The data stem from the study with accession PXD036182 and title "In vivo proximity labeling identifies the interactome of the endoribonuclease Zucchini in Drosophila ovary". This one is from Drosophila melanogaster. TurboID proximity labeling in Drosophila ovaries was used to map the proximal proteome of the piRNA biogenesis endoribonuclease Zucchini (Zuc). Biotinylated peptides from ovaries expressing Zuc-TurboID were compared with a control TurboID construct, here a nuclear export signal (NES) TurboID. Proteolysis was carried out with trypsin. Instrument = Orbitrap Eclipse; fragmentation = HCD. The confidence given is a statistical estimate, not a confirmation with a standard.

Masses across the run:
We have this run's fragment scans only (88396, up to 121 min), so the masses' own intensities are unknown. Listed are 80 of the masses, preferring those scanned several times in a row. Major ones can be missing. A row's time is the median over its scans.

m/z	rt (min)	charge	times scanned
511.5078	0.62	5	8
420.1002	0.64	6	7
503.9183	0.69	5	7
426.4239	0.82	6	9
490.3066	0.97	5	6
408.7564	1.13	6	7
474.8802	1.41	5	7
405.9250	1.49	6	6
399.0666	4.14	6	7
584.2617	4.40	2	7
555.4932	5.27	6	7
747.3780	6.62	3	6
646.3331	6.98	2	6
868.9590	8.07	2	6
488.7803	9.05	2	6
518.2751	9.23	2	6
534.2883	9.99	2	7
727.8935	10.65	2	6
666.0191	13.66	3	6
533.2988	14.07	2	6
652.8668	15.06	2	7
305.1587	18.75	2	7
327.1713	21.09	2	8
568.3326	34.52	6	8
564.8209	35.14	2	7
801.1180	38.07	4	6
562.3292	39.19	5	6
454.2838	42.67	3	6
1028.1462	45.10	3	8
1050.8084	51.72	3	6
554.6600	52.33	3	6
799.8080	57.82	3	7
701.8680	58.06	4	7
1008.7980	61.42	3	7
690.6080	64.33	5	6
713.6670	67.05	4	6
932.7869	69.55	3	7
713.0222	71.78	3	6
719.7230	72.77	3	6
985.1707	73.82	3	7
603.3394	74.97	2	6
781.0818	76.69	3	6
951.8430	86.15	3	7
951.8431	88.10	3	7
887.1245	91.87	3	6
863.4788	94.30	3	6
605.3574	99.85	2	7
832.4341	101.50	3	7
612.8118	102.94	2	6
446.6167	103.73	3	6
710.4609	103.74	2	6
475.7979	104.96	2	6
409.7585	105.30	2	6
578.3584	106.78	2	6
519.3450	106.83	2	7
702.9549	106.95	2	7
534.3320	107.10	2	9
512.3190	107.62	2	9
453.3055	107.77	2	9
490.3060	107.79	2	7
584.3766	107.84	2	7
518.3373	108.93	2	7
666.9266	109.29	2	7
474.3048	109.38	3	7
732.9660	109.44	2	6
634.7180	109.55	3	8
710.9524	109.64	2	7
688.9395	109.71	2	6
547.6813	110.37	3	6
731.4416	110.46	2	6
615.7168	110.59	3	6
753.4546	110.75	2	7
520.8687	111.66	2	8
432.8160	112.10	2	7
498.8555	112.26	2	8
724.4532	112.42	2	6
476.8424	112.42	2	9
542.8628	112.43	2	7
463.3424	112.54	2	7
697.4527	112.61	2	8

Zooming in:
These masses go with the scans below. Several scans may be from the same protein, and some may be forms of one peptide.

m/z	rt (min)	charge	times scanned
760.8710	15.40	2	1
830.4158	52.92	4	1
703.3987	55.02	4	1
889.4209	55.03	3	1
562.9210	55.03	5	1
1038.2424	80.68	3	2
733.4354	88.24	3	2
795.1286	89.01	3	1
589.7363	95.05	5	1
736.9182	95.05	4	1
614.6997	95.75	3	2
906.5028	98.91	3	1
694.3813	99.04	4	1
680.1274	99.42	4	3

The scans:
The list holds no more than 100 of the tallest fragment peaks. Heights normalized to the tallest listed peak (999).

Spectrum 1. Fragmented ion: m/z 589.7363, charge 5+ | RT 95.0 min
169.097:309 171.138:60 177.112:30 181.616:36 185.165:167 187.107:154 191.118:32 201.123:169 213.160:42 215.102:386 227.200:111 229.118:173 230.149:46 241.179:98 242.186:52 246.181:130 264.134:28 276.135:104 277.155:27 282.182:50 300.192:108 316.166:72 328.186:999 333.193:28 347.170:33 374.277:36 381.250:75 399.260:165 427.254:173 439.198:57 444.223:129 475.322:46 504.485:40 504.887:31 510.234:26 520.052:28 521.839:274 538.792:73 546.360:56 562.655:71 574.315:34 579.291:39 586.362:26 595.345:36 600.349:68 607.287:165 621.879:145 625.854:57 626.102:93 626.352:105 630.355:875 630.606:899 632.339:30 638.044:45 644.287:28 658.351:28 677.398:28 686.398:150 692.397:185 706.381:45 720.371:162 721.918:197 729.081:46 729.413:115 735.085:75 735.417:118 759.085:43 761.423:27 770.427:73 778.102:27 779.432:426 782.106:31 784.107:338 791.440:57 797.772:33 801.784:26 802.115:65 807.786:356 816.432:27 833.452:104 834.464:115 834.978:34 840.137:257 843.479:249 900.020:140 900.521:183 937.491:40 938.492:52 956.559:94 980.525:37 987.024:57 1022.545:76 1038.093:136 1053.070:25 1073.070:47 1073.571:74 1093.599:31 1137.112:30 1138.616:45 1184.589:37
Proposed sequence: VDLVPAFQYLLKDAEAEVRAAVATKVK
Estimated probability: 99%
From: Serine/threonine-protein phosphatase PP2A 65 kDa regulatory subunit (Pp2A-29B, P36179)
What each peak is: 169.097: int. PA, 185.165: int. LV-CO, 187.107: a2, 201.123: int. DL-CO, 213.160: int. LV, 215.102: b2, 229.118: int. DL, 230.149: int. TK, 242.186: int. LK, 246.181: y2, 276.135: int. FQ, 277.155: int. YL, 300.192: a3, 316.166: int. PAF, 328.186: b3, 347.170: int. AFQ, 374.277: y3, 381.250: int. LVPA, 399.260: a4, 427.254: b4, 439.198: int. FQY, 444.223: int. PAFQ, 475.322: y4, 510.234: int. AFQY, 521.839: y10++, 546.360: y5, 562.655: y16+++, 586.362: y11++, 595.345: b6, 600.349: y17+++, 607.287: int. PAFQY, 621.879: y12++, 638.044: y18+++, 677.398: y13-H2O++, 686.398: y13++, 692.397: y19+++, 720.371: int. PAFQYL, 721.918: y14++, 735.085: y20+++, 735.417: y20+++ M+1, 770.427: y15-H2O++, 779.432: y15++, 784.107: y21+++, 807.786: y22+++, 840.137: y23+++, 843.479: y16++, 900.020: y17++, 900.521: y17++ M+1, 956.559: y18++, 1038.093: y19++

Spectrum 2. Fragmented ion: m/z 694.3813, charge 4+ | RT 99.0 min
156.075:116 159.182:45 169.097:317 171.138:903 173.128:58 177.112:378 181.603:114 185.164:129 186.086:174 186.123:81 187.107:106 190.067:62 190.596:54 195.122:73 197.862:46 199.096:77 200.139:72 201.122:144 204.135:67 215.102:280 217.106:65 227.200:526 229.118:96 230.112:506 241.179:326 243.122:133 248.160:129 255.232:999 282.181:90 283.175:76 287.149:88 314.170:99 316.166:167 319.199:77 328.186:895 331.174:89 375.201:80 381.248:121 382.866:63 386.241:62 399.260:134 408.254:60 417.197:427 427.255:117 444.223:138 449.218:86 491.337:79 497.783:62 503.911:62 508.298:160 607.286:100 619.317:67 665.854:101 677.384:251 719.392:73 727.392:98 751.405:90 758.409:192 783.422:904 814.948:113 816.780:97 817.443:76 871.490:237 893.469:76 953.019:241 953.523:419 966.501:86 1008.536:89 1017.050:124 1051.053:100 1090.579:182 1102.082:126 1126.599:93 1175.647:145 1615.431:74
Against scan 1, the neutral mass is about 170.15 Da lighter. The peaks in common include that scan's b2, b3 and b4. Moved by the same mass, divided by the ion's charge: scan 1's y16++ to 758.409 (y14++ here), y17++ to 814.948 (y15++ here), y18++ to 871.490 (y16++ here), y19++ to 953.019 (y17++ here), y21+++ to 727.392 (y19+++ here).
Proposed sequence: VDLVPAFQYLLK[Carbamidomethyl]DAEAEVRAAVATK
Estimated probability: 70%
From: Serine/threonine-protein phosphatase PP2A 65 kDa regulatory subunit (Pp2A-29B, P36179), if the peptide is right
What each peak is: 187.107: a2, 201.122: y4-NH3++, 215.102: b2, 248.160: y2, 316.166: int. PAF, 319.199: y3, 328.186: b3, 381.248: int. LVPA, 399.260: a4, 408.254: y8++, 427.255: b4, 444.223: int. PAFQ, 508.298: y10++, 607.286: int. PAFQY, 665.854: y13++, 727.392: y19+++, 758.409: y14++, 783.422: y21+++, 814.948: y15++, 871.490: y16++, 953.019: y17++, 953.523: y17++ M+1, 1008.536: y18-NH3++, 1017.050: y18++, 1090.579: y19++

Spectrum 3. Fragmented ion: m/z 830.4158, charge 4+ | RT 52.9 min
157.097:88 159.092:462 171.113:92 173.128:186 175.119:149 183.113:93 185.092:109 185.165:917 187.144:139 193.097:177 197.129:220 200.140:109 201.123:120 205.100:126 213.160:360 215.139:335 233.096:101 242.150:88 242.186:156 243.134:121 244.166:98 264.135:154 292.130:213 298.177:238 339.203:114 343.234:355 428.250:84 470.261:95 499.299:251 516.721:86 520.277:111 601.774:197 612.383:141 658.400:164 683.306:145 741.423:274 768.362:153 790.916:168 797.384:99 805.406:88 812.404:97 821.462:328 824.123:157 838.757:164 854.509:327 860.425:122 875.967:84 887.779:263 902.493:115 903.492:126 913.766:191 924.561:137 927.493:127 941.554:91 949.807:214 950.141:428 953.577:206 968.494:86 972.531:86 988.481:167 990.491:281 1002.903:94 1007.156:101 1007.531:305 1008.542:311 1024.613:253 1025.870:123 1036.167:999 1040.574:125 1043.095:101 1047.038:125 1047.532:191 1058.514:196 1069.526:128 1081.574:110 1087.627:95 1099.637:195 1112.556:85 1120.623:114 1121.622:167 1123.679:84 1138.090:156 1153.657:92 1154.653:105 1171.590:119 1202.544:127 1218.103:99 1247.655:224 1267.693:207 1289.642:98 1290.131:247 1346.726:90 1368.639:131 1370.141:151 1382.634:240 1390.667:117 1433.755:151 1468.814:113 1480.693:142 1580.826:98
Proposed sequence: LVSGDWFTSRTSAC[Carbamidomethyl]GLFSVC[Carbamidomethyl]YPRVTQPVK
Estimated probability: 99%
From: Serine/threonine-protein phosphatase PP2A 65 kDa regulatory subunit (Pp2A-29B, P36179)
What each peak is: 159.092: Imm-W, 185.165: a2, 213.160: b2, 339.203: b4-H2O, 343.234: y3, 790.916: y13++, 838.757: y22+++, 875.967: y15++, 887.779: y23+++, 924.561: y8, 949.807: y24+++, 950.141: y24+++ M+1, 1007.156: y26+++, 1036.167: y27+++, 1087.627: y9, 1247.655: y10, 1346.726: y11, 1390.667: b13-H2O, 1433.755: y12, 1580.826: y13

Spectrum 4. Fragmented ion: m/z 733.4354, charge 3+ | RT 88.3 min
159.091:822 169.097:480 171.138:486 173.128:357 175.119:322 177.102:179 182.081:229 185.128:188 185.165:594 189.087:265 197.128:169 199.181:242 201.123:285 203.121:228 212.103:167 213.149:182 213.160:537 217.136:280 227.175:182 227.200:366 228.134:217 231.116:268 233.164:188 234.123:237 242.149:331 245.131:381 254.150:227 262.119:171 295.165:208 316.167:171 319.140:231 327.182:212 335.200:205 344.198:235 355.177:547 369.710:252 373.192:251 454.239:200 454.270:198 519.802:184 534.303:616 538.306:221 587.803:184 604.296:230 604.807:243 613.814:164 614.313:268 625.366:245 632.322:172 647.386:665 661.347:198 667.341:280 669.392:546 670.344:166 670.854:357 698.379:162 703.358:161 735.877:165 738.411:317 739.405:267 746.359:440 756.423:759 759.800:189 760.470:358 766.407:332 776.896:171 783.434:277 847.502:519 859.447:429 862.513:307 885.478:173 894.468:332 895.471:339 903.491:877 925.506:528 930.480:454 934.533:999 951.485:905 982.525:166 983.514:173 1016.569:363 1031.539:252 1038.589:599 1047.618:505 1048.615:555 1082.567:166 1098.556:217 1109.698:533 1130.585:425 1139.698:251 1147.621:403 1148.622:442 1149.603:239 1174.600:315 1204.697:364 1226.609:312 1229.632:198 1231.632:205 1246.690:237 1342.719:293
Proposed sequence: LDKVNQVQIILSSILPYVR
Estimated probability: 99%
From: Serine/threonine-protein phosphatase PP2A 65 kDa regulatory subunit (Pp2A-29B, P36179)
What each peak is: 175.119: y1, 201.123: a2, 519.802: b9++, 534.303: y4, 647.386: y5, 698.379: b6, 760.470: y6, 847.502: y7, 925.506: b8, 934.533: y8, 1038.589: b9, 1047.618: y9, 1048.615: y9 M+1

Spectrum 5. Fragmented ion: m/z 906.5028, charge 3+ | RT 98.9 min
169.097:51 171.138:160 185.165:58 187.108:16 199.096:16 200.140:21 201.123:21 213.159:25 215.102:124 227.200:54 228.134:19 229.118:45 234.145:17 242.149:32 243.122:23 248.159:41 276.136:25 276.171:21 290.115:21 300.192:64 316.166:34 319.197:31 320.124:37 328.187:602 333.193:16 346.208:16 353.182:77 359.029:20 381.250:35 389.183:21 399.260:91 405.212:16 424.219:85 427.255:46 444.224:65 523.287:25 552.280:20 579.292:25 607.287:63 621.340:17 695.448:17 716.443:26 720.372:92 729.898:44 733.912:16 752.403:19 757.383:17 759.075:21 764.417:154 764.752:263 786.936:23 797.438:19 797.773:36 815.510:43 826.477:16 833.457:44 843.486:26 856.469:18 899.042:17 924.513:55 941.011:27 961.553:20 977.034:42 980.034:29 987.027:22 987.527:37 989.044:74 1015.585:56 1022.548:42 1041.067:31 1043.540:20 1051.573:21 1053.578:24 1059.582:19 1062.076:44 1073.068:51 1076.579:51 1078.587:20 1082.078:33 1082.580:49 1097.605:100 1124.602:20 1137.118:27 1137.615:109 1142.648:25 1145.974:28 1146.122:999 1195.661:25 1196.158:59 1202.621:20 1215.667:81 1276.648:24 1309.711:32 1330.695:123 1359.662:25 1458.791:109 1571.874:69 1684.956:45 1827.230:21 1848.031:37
Against scan 1, this peptide measures about 227.16 Da lighter. The peaks in common include that scan's b2, b3 and b4. Shifted by that mass, divided by the ion's charge: that scan's y4 to 248.159 (y2 here), y5 to 319.197 (y3 here), y16++ to 729.898 (y14++ here), y19++ to 924.513 (y17++ here).
Proposed sequence: VDLVPAFQYLLKDAEAEVRAAVATK
Estimated probability: 99%
From: Serine/threonine-protein phosphatase PP2A 65 kDa regulatory subunit (Pp2A-29B, P36179)
What each peak is: 169.097: int. PA, 185.165: int. LV-CO, 187.108: a2, 201.123: y4-NH3++, 213.159: int. LV, 215.102: b2, 229.118: int. DL, 242.149: int. AAV, 248.159: y2, 276.136: int. FQ, 300.192: a3, 316.166: int. PAF, 319.197: y3, 328.187: b3, 381.250: int. LVPA, 399.260: a4, 405.212: int. QYL, 427.255: b4, 444.224: int. PAFQ, 552.280: int. FQYL, 607.287: int. PAFQY, 716.443: y7, 720.372: int. PAFQYL, 729.898: y14++, 797.438: y22+++, 797.773: y22+++ M+1, 815.510: y8, 924.513: y17++, 980.034: y18-NH3++, 1015.585: y10, 1062.076: y19++, 1097.605: y20++, 1137.118: y21-H2O++, 1137.615: y21-NH3++, 1146.122: y21++, 1195.661: y22++, 1196.158: y22++ M+1, 1215.667: y12, 1309.711: y24++, 1330.695: y13, 1458.791: y14, 1571.874: y15, 1684.956: y16, 1848.031: y17

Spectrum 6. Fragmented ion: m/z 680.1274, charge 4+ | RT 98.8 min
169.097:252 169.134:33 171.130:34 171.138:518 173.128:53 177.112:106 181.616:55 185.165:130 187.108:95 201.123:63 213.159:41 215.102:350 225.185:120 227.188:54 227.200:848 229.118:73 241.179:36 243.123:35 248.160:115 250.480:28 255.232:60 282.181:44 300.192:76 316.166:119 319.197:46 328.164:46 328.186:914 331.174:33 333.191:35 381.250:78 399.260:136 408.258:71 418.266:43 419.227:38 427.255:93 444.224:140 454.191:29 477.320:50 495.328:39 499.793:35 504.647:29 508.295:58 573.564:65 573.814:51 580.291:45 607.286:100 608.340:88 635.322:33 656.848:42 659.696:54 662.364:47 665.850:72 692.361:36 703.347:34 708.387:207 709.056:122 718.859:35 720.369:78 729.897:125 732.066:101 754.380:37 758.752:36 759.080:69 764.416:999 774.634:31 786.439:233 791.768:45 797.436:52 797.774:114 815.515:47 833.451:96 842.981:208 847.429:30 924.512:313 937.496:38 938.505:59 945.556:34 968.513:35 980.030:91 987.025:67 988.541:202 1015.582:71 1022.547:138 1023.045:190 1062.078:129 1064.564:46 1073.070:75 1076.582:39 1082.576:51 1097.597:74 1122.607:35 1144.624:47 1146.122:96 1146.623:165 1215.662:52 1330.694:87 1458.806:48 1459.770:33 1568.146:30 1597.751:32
Same neutral mass as scan 5, in a different charge state and at about the same time. Shared peaks include scan 5's y12, y13, y14++, y17++, y19++, y20++, y21++ and y22+++.
Proposed sequence: VDLVPAFQYLLKDAEAEVRAAVATK
Estimated probability: 99%
From: Serine/threonine-protein phosphatase PP2A 65 kDa regulatory subunit (Pp2A-29B, P36179)
What each peak is: 169.097: int. PA, 185.165: int. LV-CO, 187.108: a2, 201.123: y4-NH3++, 213.159: int. LV, 215.102: b2, 229.118: int. DL, 248.160: y2, 300.192: a3, 316.166: int. PAF, 319.197: y3, 328.186: b3, 381.250: int. LVPA, 399.260: a4, 408.258: y8++, 418.266: y4, 427.255: b4, 444.224: int. PAFQ, 508.295: y10++, 607.286: int. PAFQY, 608.340: y12++, 656.848: y13-H2O++, 665.850: y13++, 708.387: y19+++, 720.369: int. PAFQYL, 729.897: y14++, 732.066: y20+++, 764.416: y21+++, 786.439: y15++, 797.436: y22+++, 797.774: y22+++ M+1, 815.515: y8, 842.981: y16++, 924.512: y17++, 980.030: y18-NH3++, 988.541: y18++, 1015.582: y10, 1062.078: y19++, 1097.597: y20++, 1144.624: y11, 1146.122: y21++, 1146.623: b10, 1215.662: y12, 1330.694: y13

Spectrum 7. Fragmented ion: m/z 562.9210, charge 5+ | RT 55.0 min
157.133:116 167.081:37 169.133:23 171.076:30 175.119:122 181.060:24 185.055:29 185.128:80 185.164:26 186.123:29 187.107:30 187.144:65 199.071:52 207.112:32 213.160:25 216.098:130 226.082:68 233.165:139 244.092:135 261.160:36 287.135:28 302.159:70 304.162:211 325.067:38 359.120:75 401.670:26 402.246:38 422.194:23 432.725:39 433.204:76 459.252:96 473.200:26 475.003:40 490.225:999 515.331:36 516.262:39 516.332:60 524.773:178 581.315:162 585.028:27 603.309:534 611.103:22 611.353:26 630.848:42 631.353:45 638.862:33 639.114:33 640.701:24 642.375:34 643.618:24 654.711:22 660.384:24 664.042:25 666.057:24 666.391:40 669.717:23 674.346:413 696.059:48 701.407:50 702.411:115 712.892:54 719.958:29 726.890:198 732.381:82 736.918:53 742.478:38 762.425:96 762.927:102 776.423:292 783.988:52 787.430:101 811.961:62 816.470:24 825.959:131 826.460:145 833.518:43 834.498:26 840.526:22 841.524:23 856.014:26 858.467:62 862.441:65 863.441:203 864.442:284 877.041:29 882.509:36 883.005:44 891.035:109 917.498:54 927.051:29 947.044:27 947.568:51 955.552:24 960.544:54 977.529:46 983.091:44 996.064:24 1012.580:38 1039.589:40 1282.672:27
Proposed sequence: NEDVQLRLNSIKKLSTIALALGEER
Estimated probability: 90%
From: Serine/threonine-protein phosphatase PP2A 65 kDa regulatory subunit (Pp2A-29B, P36179)
What each peak is: 175.119: y1, 216.098: a2, 226.082: b2-H2O, 244.092: b2, 287.135: y2-NH3, 302.159: y5++, 304.162: y2, 359.120: b3, 433.204: y3, 473.200: y4-NH3, 490.225: y4, 603.309: y5, 674.346: y6, 787.430: y7, 856.014: y16-H2O++, 858.467: y8, 1012.580: b18++, 1282.672: b11

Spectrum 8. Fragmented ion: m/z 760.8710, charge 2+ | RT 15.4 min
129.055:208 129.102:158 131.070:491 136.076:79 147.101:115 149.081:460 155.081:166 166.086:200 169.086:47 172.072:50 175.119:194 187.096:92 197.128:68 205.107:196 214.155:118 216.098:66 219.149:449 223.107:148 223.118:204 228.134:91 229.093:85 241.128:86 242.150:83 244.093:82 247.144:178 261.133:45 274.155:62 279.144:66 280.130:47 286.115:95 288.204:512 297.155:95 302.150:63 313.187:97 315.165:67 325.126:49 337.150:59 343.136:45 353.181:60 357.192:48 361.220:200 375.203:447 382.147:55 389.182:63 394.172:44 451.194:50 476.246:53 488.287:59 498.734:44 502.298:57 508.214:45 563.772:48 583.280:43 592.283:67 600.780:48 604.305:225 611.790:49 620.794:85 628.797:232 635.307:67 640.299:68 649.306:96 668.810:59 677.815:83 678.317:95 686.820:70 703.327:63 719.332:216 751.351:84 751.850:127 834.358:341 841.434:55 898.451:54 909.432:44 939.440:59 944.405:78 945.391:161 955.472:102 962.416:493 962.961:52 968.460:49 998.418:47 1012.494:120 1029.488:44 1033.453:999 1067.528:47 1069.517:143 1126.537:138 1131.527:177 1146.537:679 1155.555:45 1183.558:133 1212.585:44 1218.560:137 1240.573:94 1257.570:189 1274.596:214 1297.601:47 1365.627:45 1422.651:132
Proposed sequence: FVQLAQDDQDSVR
Estimated probability: 99%
From: Serine/threonine-protein phosphatase PP2A 65 kDa regulatory subunit (Pp2A-29B, P36179)
What each peak is: 175.119: y1, 214.155: int. QL-CO, 216.098: int. QD-CO, 219.149: a2, 228.134: int. VQ, 242.150: int. QL, 244.093: int. QD, 247.144: b2, 313.187: int. QLA, 357.192: b3-H2O, 361.220: y3, 375.203: b3, 476.246: y4, 488.287: b4, 604.305: y5, 628.797: y11-H2O++, 719.332: y6, 834.358: y7, 944.405: y8-H2O, 945.391: y8-NH3, 962.416: y8, 1033.453: y9, 1146.537: y10, 1257.570: y11-NH3, 1274.596: y11

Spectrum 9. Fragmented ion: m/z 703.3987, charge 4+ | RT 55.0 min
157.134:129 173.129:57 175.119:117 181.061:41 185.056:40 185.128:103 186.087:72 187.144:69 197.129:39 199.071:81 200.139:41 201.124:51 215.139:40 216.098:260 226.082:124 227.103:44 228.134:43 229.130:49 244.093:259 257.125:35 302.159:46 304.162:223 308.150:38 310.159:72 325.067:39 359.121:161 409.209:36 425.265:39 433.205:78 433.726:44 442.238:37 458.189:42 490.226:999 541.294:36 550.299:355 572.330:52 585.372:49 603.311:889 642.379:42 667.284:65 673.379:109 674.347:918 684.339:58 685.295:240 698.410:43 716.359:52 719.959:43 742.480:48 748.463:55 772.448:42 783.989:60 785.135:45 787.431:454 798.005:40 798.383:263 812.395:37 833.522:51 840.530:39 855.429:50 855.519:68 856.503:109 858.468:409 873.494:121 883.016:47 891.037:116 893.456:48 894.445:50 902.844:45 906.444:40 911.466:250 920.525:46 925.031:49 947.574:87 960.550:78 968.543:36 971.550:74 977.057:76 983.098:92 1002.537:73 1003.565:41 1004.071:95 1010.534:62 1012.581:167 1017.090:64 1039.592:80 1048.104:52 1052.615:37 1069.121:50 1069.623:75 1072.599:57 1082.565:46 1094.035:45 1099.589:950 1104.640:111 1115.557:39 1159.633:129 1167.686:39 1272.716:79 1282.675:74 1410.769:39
The same neutral mass as scan 7, in a different charge state and at about the same time. Recurring here: that scan's y2, y3, y4, y5, y5++, y6, y7 and y8.
Proposed sequence: NEDVQLRLNSIKKLSTIALALGEER
Estimated probability: 99%
From: Serine/threonine-protein phosphatase PP2A 65 kDa regulatory subunit (Pp2A-29B, P36179)
What each peak is: 157.134: int. IA-CO, 173.129: int. SI-CO, 175.119: y1, 185.128: int. IA, 187.144: int. TI-CO, 197.129: int. TI-H2O, 200.139: int. VQ-CO, 201.124: int. SI, 215.139: int. TI, 216.098: a2, 226.082: b2-H2O, 228.134: int. VQ, 244.093: b2, 302.159: y5++, 304.162: y2, 359.121: b3, 433.205: y3, 458.189: b4, 490.226: y4, 603.311: y5, 674.347: y6, 785.135: y21+++, 787.431: y7, 855.429: b7, 856.503: y23+++, 858.468: y8, 920.525: b16++, 968.543: b17-NH3++, 971.550: y9, 977.057: b17++, 1003.565: b18-H2O++, 1004.071: b18-NH3++, 1012.581: b18++, 1069.121: b19++, 1069.623: b19++ M+1, 1072.599: y10, 1082.565: b9, 1104.640: b20++, 1159.633: y11, 1272.716: y12, 1282.675: b11, 1410.769: b12

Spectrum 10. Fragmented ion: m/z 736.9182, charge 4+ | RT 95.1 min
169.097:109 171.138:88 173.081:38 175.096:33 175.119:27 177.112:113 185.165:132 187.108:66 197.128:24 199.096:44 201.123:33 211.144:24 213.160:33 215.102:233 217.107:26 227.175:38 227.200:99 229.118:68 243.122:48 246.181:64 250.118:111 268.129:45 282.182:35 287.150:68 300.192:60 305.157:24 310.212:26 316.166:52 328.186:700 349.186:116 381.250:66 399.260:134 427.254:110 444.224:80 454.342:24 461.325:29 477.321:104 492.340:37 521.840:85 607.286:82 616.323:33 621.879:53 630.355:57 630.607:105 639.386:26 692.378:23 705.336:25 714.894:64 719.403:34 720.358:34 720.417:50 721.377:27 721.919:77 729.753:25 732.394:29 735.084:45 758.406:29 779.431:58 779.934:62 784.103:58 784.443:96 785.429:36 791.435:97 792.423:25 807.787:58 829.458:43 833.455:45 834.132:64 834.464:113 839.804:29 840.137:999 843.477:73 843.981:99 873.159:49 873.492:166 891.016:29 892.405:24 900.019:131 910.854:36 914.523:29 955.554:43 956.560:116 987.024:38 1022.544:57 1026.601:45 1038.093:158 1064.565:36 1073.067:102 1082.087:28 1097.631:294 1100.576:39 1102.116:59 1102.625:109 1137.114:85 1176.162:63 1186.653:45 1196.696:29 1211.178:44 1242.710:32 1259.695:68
The same neutral mass as scan 1, in a different charge state and at about the same time. Shared peaks include scan 1's y16++, y17++, y18++, y19++, y20+++, y21+++, y22+++ and y23+++.
Proposed sequence: VDLVPAFQYLLKDAEAEVRAAVATKVK
Estimated probability: 99%
From: Serine/threonine-protein phosphatase PP2A 65 kDa regulatory subunit (Pp2A-29B, P36179)
What each peak is: 169.097: int. PA, 185.165: int. LV-CO, 187.108: a2, 197.128: int. VP, 201.123: int. DL-CO, 213.160: int. LV, 215.102: b2, 227.175: int. LL, 229.118: int. DL, 246.181: y2, 300.192: a3, 310.212: int. LVP, 316.166: int. PAF, 328.186: b3, 381.250: int. LVPA, 399.260: a4, 427.254: b4, 444.224: int. PAFQ, 521.840: y10++, 607.286: int. PAFQY, 621.879: y12++, 721.919: y14++, 735.084: y20+++, 779.431: y15++, 779.934: y15++ M+1, 784.103: y21+++, 784.443: y21+++ M+1, 807.787: y22+++, 840.137: y23+++, 843.477: y16++, 843.981: y16++ M+1, 873.159: y24+++, 891.016: y17-H2O++, 900.019: y17++, 910.854: y25+++, 956.560: y18++, 1038.093: y19++, 1102.116: y20++, 1102.625: y20++ M+1, 1211.178: y22++, 1259.695: b11

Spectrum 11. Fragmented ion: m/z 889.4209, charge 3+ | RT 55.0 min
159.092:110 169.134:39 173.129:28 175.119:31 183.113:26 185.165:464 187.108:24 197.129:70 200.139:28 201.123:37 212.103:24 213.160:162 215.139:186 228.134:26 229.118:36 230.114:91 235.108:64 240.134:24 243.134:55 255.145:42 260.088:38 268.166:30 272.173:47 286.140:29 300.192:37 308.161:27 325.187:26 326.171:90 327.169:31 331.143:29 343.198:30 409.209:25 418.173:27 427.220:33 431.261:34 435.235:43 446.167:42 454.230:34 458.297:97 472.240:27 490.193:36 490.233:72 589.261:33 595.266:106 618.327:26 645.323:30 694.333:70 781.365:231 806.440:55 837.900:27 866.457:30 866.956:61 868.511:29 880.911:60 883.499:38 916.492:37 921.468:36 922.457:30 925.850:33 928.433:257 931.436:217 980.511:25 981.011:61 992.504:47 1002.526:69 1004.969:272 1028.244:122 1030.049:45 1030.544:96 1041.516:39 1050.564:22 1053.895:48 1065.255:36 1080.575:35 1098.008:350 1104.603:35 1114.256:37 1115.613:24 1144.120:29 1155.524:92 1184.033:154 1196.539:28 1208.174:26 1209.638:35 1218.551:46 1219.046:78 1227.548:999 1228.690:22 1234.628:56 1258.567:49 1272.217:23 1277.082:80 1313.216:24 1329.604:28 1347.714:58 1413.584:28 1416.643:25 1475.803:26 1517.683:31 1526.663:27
Compared with scan 3, this peptide measures about 652.39 Da lighter. Recurring here: scan 3's b2. Shifted by that mass: that scan's y8 to 272.173 (y2 here), y9 to 435.235 (y3 here), y10 to 595.266 (y4 here), y11 to 694.333 (y5 here), y12 to 781.365 (y6 here).
Proposed sequence: LVSGDWFTSRTSAC[Carbamidomethyl]GLFSVC[Carbamidomethyl]YPR
Estimated probability: 99%
From: Serine/threonine-protein phosphatase PP2A 65 kDa regulatory subunit (Pp2A-29B, P36179)
What each peak is: 159.092: Imm-W, 175.119: y1, 185.165: a2, 187.108: int. VS, 213.160: b2, 235.108: int. FS, 255.145: y2-NH3, 260.088: int. SGD, 272.173: y2, 300.192: b3, 331.143: int. C[Carbamidomethyl]GL, 435.235: y3, 446.167: int. SGDW, 454.230: b5-H2O, 472.240: b5, 595.266: y4, 694.333: y5, 781.365: y6, 880.911: y15++, 928.433: y7, 931.436: y16++, 1004.969: y17++, 1041.516: y8, 1098.008: y18++, 1155.524: y19++, 1184.033: y20++, 1218.551: y21-H2O++, 1219.046: y21-NH3++, 1227.548: y21++, 1258.567: y10, 1277.082: y22++, 1329.604: y11, 1416.643: y12, 1517.683: y13

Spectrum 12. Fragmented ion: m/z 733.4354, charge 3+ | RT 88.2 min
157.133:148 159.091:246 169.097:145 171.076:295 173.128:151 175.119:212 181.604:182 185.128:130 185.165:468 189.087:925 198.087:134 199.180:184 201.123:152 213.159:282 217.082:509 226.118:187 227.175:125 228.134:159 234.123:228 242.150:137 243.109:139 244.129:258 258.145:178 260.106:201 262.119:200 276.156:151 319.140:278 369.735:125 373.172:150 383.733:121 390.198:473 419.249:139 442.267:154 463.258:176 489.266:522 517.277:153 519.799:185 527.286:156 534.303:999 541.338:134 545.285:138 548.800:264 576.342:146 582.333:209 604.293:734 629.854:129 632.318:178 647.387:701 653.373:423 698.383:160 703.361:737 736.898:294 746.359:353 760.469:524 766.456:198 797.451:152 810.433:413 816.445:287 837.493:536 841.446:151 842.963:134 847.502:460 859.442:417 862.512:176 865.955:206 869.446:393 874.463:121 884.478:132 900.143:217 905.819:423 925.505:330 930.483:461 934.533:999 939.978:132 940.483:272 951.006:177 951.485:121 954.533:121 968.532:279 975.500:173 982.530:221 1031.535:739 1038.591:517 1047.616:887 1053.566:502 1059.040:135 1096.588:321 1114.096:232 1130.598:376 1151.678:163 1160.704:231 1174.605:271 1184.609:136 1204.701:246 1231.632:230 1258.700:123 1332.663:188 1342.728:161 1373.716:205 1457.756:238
The same precursor as scan 4 and at about the same time. Recurring here: scan 4's b9++, y1, y4, y5, y6, y7, y8 and y9.
Proposed sequence: LDKVNQVQIILSSILPYVR
Estimated probability: 99%
From: Serine/threonine-protein phosphatase PP2A 65 kDa regulatory subunit (Pp2A-29B, P36179)
What each peak is: 175.119: y1, 201.123: a2, 463.258: b8++, 517.277: y4-NH3, 519.799: b9++, 534.303: y4, 576.342: b10++, 647.387: y5, 698.383: b6, 760.469: y6, 797.451: b7, 847.502: y7, 925.505: b8, 934.533: y8, 1038.591: b9, 1047.616: y9, 1151.678: b10, 1160.704: y10

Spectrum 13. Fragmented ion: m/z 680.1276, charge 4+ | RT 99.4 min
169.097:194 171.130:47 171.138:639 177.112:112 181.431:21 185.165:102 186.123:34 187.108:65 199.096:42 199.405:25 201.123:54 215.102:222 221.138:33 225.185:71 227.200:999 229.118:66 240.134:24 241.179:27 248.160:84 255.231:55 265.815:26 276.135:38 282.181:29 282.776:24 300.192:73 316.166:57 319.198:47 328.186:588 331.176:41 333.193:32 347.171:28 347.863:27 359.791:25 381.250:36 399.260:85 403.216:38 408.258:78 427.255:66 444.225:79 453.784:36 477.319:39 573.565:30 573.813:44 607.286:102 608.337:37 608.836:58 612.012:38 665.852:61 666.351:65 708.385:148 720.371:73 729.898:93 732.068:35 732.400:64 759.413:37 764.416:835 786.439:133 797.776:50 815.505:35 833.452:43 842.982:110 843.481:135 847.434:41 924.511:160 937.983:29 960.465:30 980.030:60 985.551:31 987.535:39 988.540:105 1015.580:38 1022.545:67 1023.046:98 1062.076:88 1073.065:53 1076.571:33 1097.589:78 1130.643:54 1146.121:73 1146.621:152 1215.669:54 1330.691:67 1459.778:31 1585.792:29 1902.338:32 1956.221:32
Same precursor as scan 6. Recurring here: scan 6's y17++, y18++, y19++, y19+++, y20++, y20+++, y21++ and y21+++.
Proposed sequence: VDLVPAFQYLLKDAEAEVRAAVATK
Estimated probability: 99%
From: Serine/threonine-protein phosphatase PP2A 65 kDa regulatory subunit (Pp2A-29B, P36179)
What each peak is: 169.097: int. PA, 187.108: a2, 201.123: y4-NH3++, 215.102: b2, 229.118: int. DL, 248.160: y2, 276.135: int. FQ, 300.192: a3, 316.166: int. PAF, 319.198: y3, 328.186: b3, 347.171: int. AFQ, 381.250: int. LVPA, 399.260: a4, 408.258: y8++, 427.255: b4, 444.225: int. PAFQ, 607.286: int. PAFQY, 608.337: y12++, 665.852: y13++, 666.351: y13++ M+1, 708.385: y19+++, 720.371: int. PAFQYL, 729.898: y14++, 732.068: y20+++, 732.400: y20+++ M+1, 764.416: y21+++, 786.439: y15++, 815.505: y8, 842.982: y16++, 843.481: y16++ M+1, 924.511: y17++, 980.030: y18-NH3++, 988.540: y18++, 1015.580: y10, 1062.076: y19++, 1097.589: y20++, 1146.121: y21++, 1146.621: b10, 1215.669: y12, 1330.691: y13

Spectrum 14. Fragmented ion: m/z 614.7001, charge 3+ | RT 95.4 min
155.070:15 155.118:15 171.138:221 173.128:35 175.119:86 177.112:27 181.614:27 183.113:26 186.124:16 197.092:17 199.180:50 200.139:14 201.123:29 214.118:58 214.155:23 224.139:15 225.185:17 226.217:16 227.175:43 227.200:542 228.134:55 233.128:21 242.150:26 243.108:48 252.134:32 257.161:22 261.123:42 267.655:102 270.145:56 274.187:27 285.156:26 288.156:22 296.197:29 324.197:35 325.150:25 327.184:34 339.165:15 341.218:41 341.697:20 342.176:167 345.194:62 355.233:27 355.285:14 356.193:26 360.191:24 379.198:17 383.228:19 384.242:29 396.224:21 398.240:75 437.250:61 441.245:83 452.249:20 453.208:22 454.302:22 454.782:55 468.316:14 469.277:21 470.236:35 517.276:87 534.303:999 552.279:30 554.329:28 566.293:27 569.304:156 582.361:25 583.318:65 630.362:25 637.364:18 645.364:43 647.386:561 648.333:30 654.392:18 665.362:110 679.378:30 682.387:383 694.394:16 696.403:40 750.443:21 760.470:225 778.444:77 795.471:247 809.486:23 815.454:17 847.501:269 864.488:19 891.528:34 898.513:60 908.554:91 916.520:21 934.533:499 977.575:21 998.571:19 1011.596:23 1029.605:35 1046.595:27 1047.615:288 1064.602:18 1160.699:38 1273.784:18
Against scan 4, the neutral mass is about 356.21 Da lighter. Shared peaks include scan 4's y1, y4, y5, y6, y7, y8 and y9. Moved by the same mass: that scan's b6 to 342.176 (b3 here), b8 to 569.304 (b5 here), b9 to 682.387 (b6 here).
Proposed sequence: VNQVQIILSSILPYVR
Estimated probability: 99%
From: Serine/threonine-protein phosphatase PP2A 65 kDa regulatory subunit (Pp2A-29B, P36179)
What each peak is: 173.128: int. LS-CO, 175.119: y1, 183.113: int. LS-H2O, 186.124: a2, 197.092: b2-NH3, 199.180: int. II-CO, 200.139: int. QV-CO, 201.123: int. LS, 214.118: b2, 214.155: int. QI-CO, 227.175: int. II, 228.134: int. QV, 233.128: int. PY-CO, 242.150: int. QI, 243.108: int. NQ, 257.161: y2-NH3, 261.123: int. PY, 267.655: y4++, 270.145: int. LSS-H2O, 274.187: y2, 288.156: int. LSS, 324.197: y5++, 325.150: b3-NH3, 341.218: int. VQI, 342.176: b3, 355.233: int. QII, 356.193: int. QVQ, 360.191: int. PYV, 437.250: y3, 441.245: b4, 454.302: int. VQII, 468.316: int. QIIL, 469.277: int. QVQI, 470.236: int. NQVQ, 517.276: y4-NH3, 534.303: y4, 552.279: b5-NH3, 569.304: b5, 630.362: y5-NH3, 647.386: y5, 654.392: a6, 665.362: b6-NH3, 682.387: b6, 760.470: y6, 778.444: b7-NH3, 795.471: b7, 847.501: y7, 891.528: b8-NH3, 908.554: b8, 916.520: y8-H2O, 934.533: y8, 977.575: b9-H2O, 1029.605: y9-H2O, 1047.615: y9, 1064.602: b10-H2O, 1160.699: y10, 1273.784: y11

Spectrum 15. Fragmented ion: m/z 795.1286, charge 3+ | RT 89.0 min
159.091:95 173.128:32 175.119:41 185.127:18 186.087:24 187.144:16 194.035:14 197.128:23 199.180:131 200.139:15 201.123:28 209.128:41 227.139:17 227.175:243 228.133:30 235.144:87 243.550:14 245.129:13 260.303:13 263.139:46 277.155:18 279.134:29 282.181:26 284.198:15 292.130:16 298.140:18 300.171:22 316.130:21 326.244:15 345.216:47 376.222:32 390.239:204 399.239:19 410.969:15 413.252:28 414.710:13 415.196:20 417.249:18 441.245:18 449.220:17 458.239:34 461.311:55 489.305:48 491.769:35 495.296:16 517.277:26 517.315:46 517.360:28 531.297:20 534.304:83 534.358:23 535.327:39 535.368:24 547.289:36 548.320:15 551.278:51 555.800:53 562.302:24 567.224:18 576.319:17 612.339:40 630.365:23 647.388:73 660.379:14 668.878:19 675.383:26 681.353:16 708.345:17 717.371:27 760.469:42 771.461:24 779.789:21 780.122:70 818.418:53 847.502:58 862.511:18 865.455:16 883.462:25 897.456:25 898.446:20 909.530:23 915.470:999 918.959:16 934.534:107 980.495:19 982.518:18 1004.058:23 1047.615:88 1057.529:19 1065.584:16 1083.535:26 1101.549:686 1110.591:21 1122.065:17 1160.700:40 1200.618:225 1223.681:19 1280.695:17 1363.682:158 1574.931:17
Relative to scan 4, the neutral mass is about 185.08 Da heavier. Shared peaks include scan 4's y1, y4, y5, y6, y7, y8 and y9. Moved by the same mass, divided by the ion's charge: scan 4's b6 to 883.462 (b8 here), b8 to 1110.591 (b10 here), b9 to 1223.681 (b11 here), b9++ to 612.339 (b11++ here).
Proposed sequence: ANLDKVNQVQIILSSILPYVR
Estimated probability: 99%
From: Serine/threonine-protein phosphatase PP2A 65 kDa regulatory subunit (Pp2A-29B, P36179)
What each peak is: 175.119: y1, 186.087: b2, 263.139: b5-NH3++, 491.769: b9++, 517.277: y4-NH3, 534.304: y4, 547.289: b10-NH3++, 555.800: b10++, 612.339: b11++, 630.365: y5-NH3, 647.388: y5, 668.878: b12++, 760.469: y6, 847.502: y7, 865.455: b8-H2O, 883.462: b8, 934.534: y8, 1047.615: y9, 1110.591: b10, 1160.700: y10, 1223.681: b11

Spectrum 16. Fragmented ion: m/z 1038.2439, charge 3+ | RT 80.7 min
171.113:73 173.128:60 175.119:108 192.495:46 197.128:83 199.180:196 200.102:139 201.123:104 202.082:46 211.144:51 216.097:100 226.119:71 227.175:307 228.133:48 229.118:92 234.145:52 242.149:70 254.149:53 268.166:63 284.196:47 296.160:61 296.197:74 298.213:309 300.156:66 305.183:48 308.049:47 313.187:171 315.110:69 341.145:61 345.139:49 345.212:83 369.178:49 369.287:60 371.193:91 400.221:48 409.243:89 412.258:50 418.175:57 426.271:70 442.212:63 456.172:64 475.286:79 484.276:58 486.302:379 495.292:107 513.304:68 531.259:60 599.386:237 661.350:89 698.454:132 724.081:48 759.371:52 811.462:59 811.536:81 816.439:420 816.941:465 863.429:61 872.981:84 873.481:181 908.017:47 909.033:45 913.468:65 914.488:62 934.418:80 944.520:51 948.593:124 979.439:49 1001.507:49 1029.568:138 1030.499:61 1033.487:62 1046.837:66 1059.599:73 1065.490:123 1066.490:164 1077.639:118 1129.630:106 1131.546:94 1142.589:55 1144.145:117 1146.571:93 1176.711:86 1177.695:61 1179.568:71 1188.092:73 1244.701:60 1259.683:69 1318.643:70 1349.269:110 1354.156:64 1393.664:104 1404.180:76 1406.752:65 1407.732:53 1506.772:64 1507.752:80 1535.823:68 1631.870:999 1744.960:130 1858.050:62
Proposed sequence: LLAVEAC[Carbamidomethyl]VSIAQLLPQDDVEHLVLPTLR
Estimated probability: 99%
From: Serine/threonine-protein phosphatase PP2A 65 kDa regulatory subunit (Pp2A-29B, P36179)
What each peak is: 175.119: y1, 199.180: a2, 227.175: b2, 284.196: int. LAV, 298.213: b3, 300.156: int. AVE, 313.187: int. IAQ, 341.145: int. PQD, 371.193: int. AVEA, 400.221: int. SIAQ, 418.175: int. AC[Carbamidomethyl]VS, 426.271: int. IAQL, 456.172: int. PQDD, 486.302: y4, 599.386: y5, 698.454: y6, 811.536: y7, 816.439: y14++, 816.941: y14++ M+1, 872.981: y15++, 948.593: y8, 1077.639: y9, 1142.589: b21-H2O++, 1176.711: y10, 1406.752: y12, 1631.870: y14, 1744.960: y15, 1858.050: y16
Another precursor seems to contribute: LGYNTNIFQGKTLGVIDVLSDMAGEGLASK [z=3] - 171.113: b2, 234.145: y2, 305.183: y3, 475.286: y5, 661.350: y7, 863.429: y9, 1065.490: y11

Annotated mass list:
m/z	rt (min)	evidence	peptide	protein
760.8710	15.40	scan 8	FVQLAQDDQDSVR	Pp2A-29B
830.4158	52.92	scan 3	LVSGDWFTSRTSAC[Carbamidomethyl]GLFSVC[Carbamidomethyl]YPRVTQPVK	Pp2A-29B
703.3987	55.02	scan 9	NEDVQLRLNSIKKLSTIALALGEER	Pp2A-29B
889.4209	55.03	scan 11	LVSGDWFTSRTSAC[Carbamidomethyl]GLFSVC[Carbamidomethyl]YPR	Pp2A-29B
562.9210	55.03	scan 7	NEDVQLRLNSIKKLSTIALALGEER	Pp2A-29B
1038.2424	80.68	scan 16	LLAVEAC[Carbamidomethyl]VSIAQLLPQDDVEHLVLPTLR	Pp2A-29B
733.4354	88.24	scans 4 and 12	LDKVNQVQIILSSILPYVR	Pp2A-29B
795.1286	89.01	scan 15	ANLDKVNQVQIILSSILPYVR	Pp2A-29B
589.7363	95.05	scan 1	VDLVPAFQYLLKDAEAEVRAAVATKVK	Pp2A-29B
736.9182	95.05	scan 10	VDLVPAFQYLLKDAEAEVRAAVATKVK	Pp2A-29B
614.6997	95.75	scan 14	VNQVQIILSSILPYVR	Pp2A-29B
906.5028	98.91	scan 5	VDLVPAFQYLLKDAEAEVRAAVATK	Pp2A-29B
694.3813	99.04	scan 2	VDLVPAFQYLLK[Carbamidomethyl]DAEAEVRAAVATK (uncertain)	Pp2A-29B, if the peptide is right
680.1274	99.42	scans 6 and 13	VDLVPAFQYLLKDAEAEVRAAVATK	Pp2A-29B

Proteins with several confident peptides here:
- Scans 1, 3, 4, 5, 6, 7, 8, 9, 10, 11, 12, 13, 14, 15 and 16: 10 peptides of Serine/threonine-protein phosphatase PP2A 65 kDa regulatory subunit (Pp2A-29B, P36179). These scans cover residues 24-48, 137-165, 211-251, 283-309 and 313-333 of its 591 residues. Scan 2 may belong here too.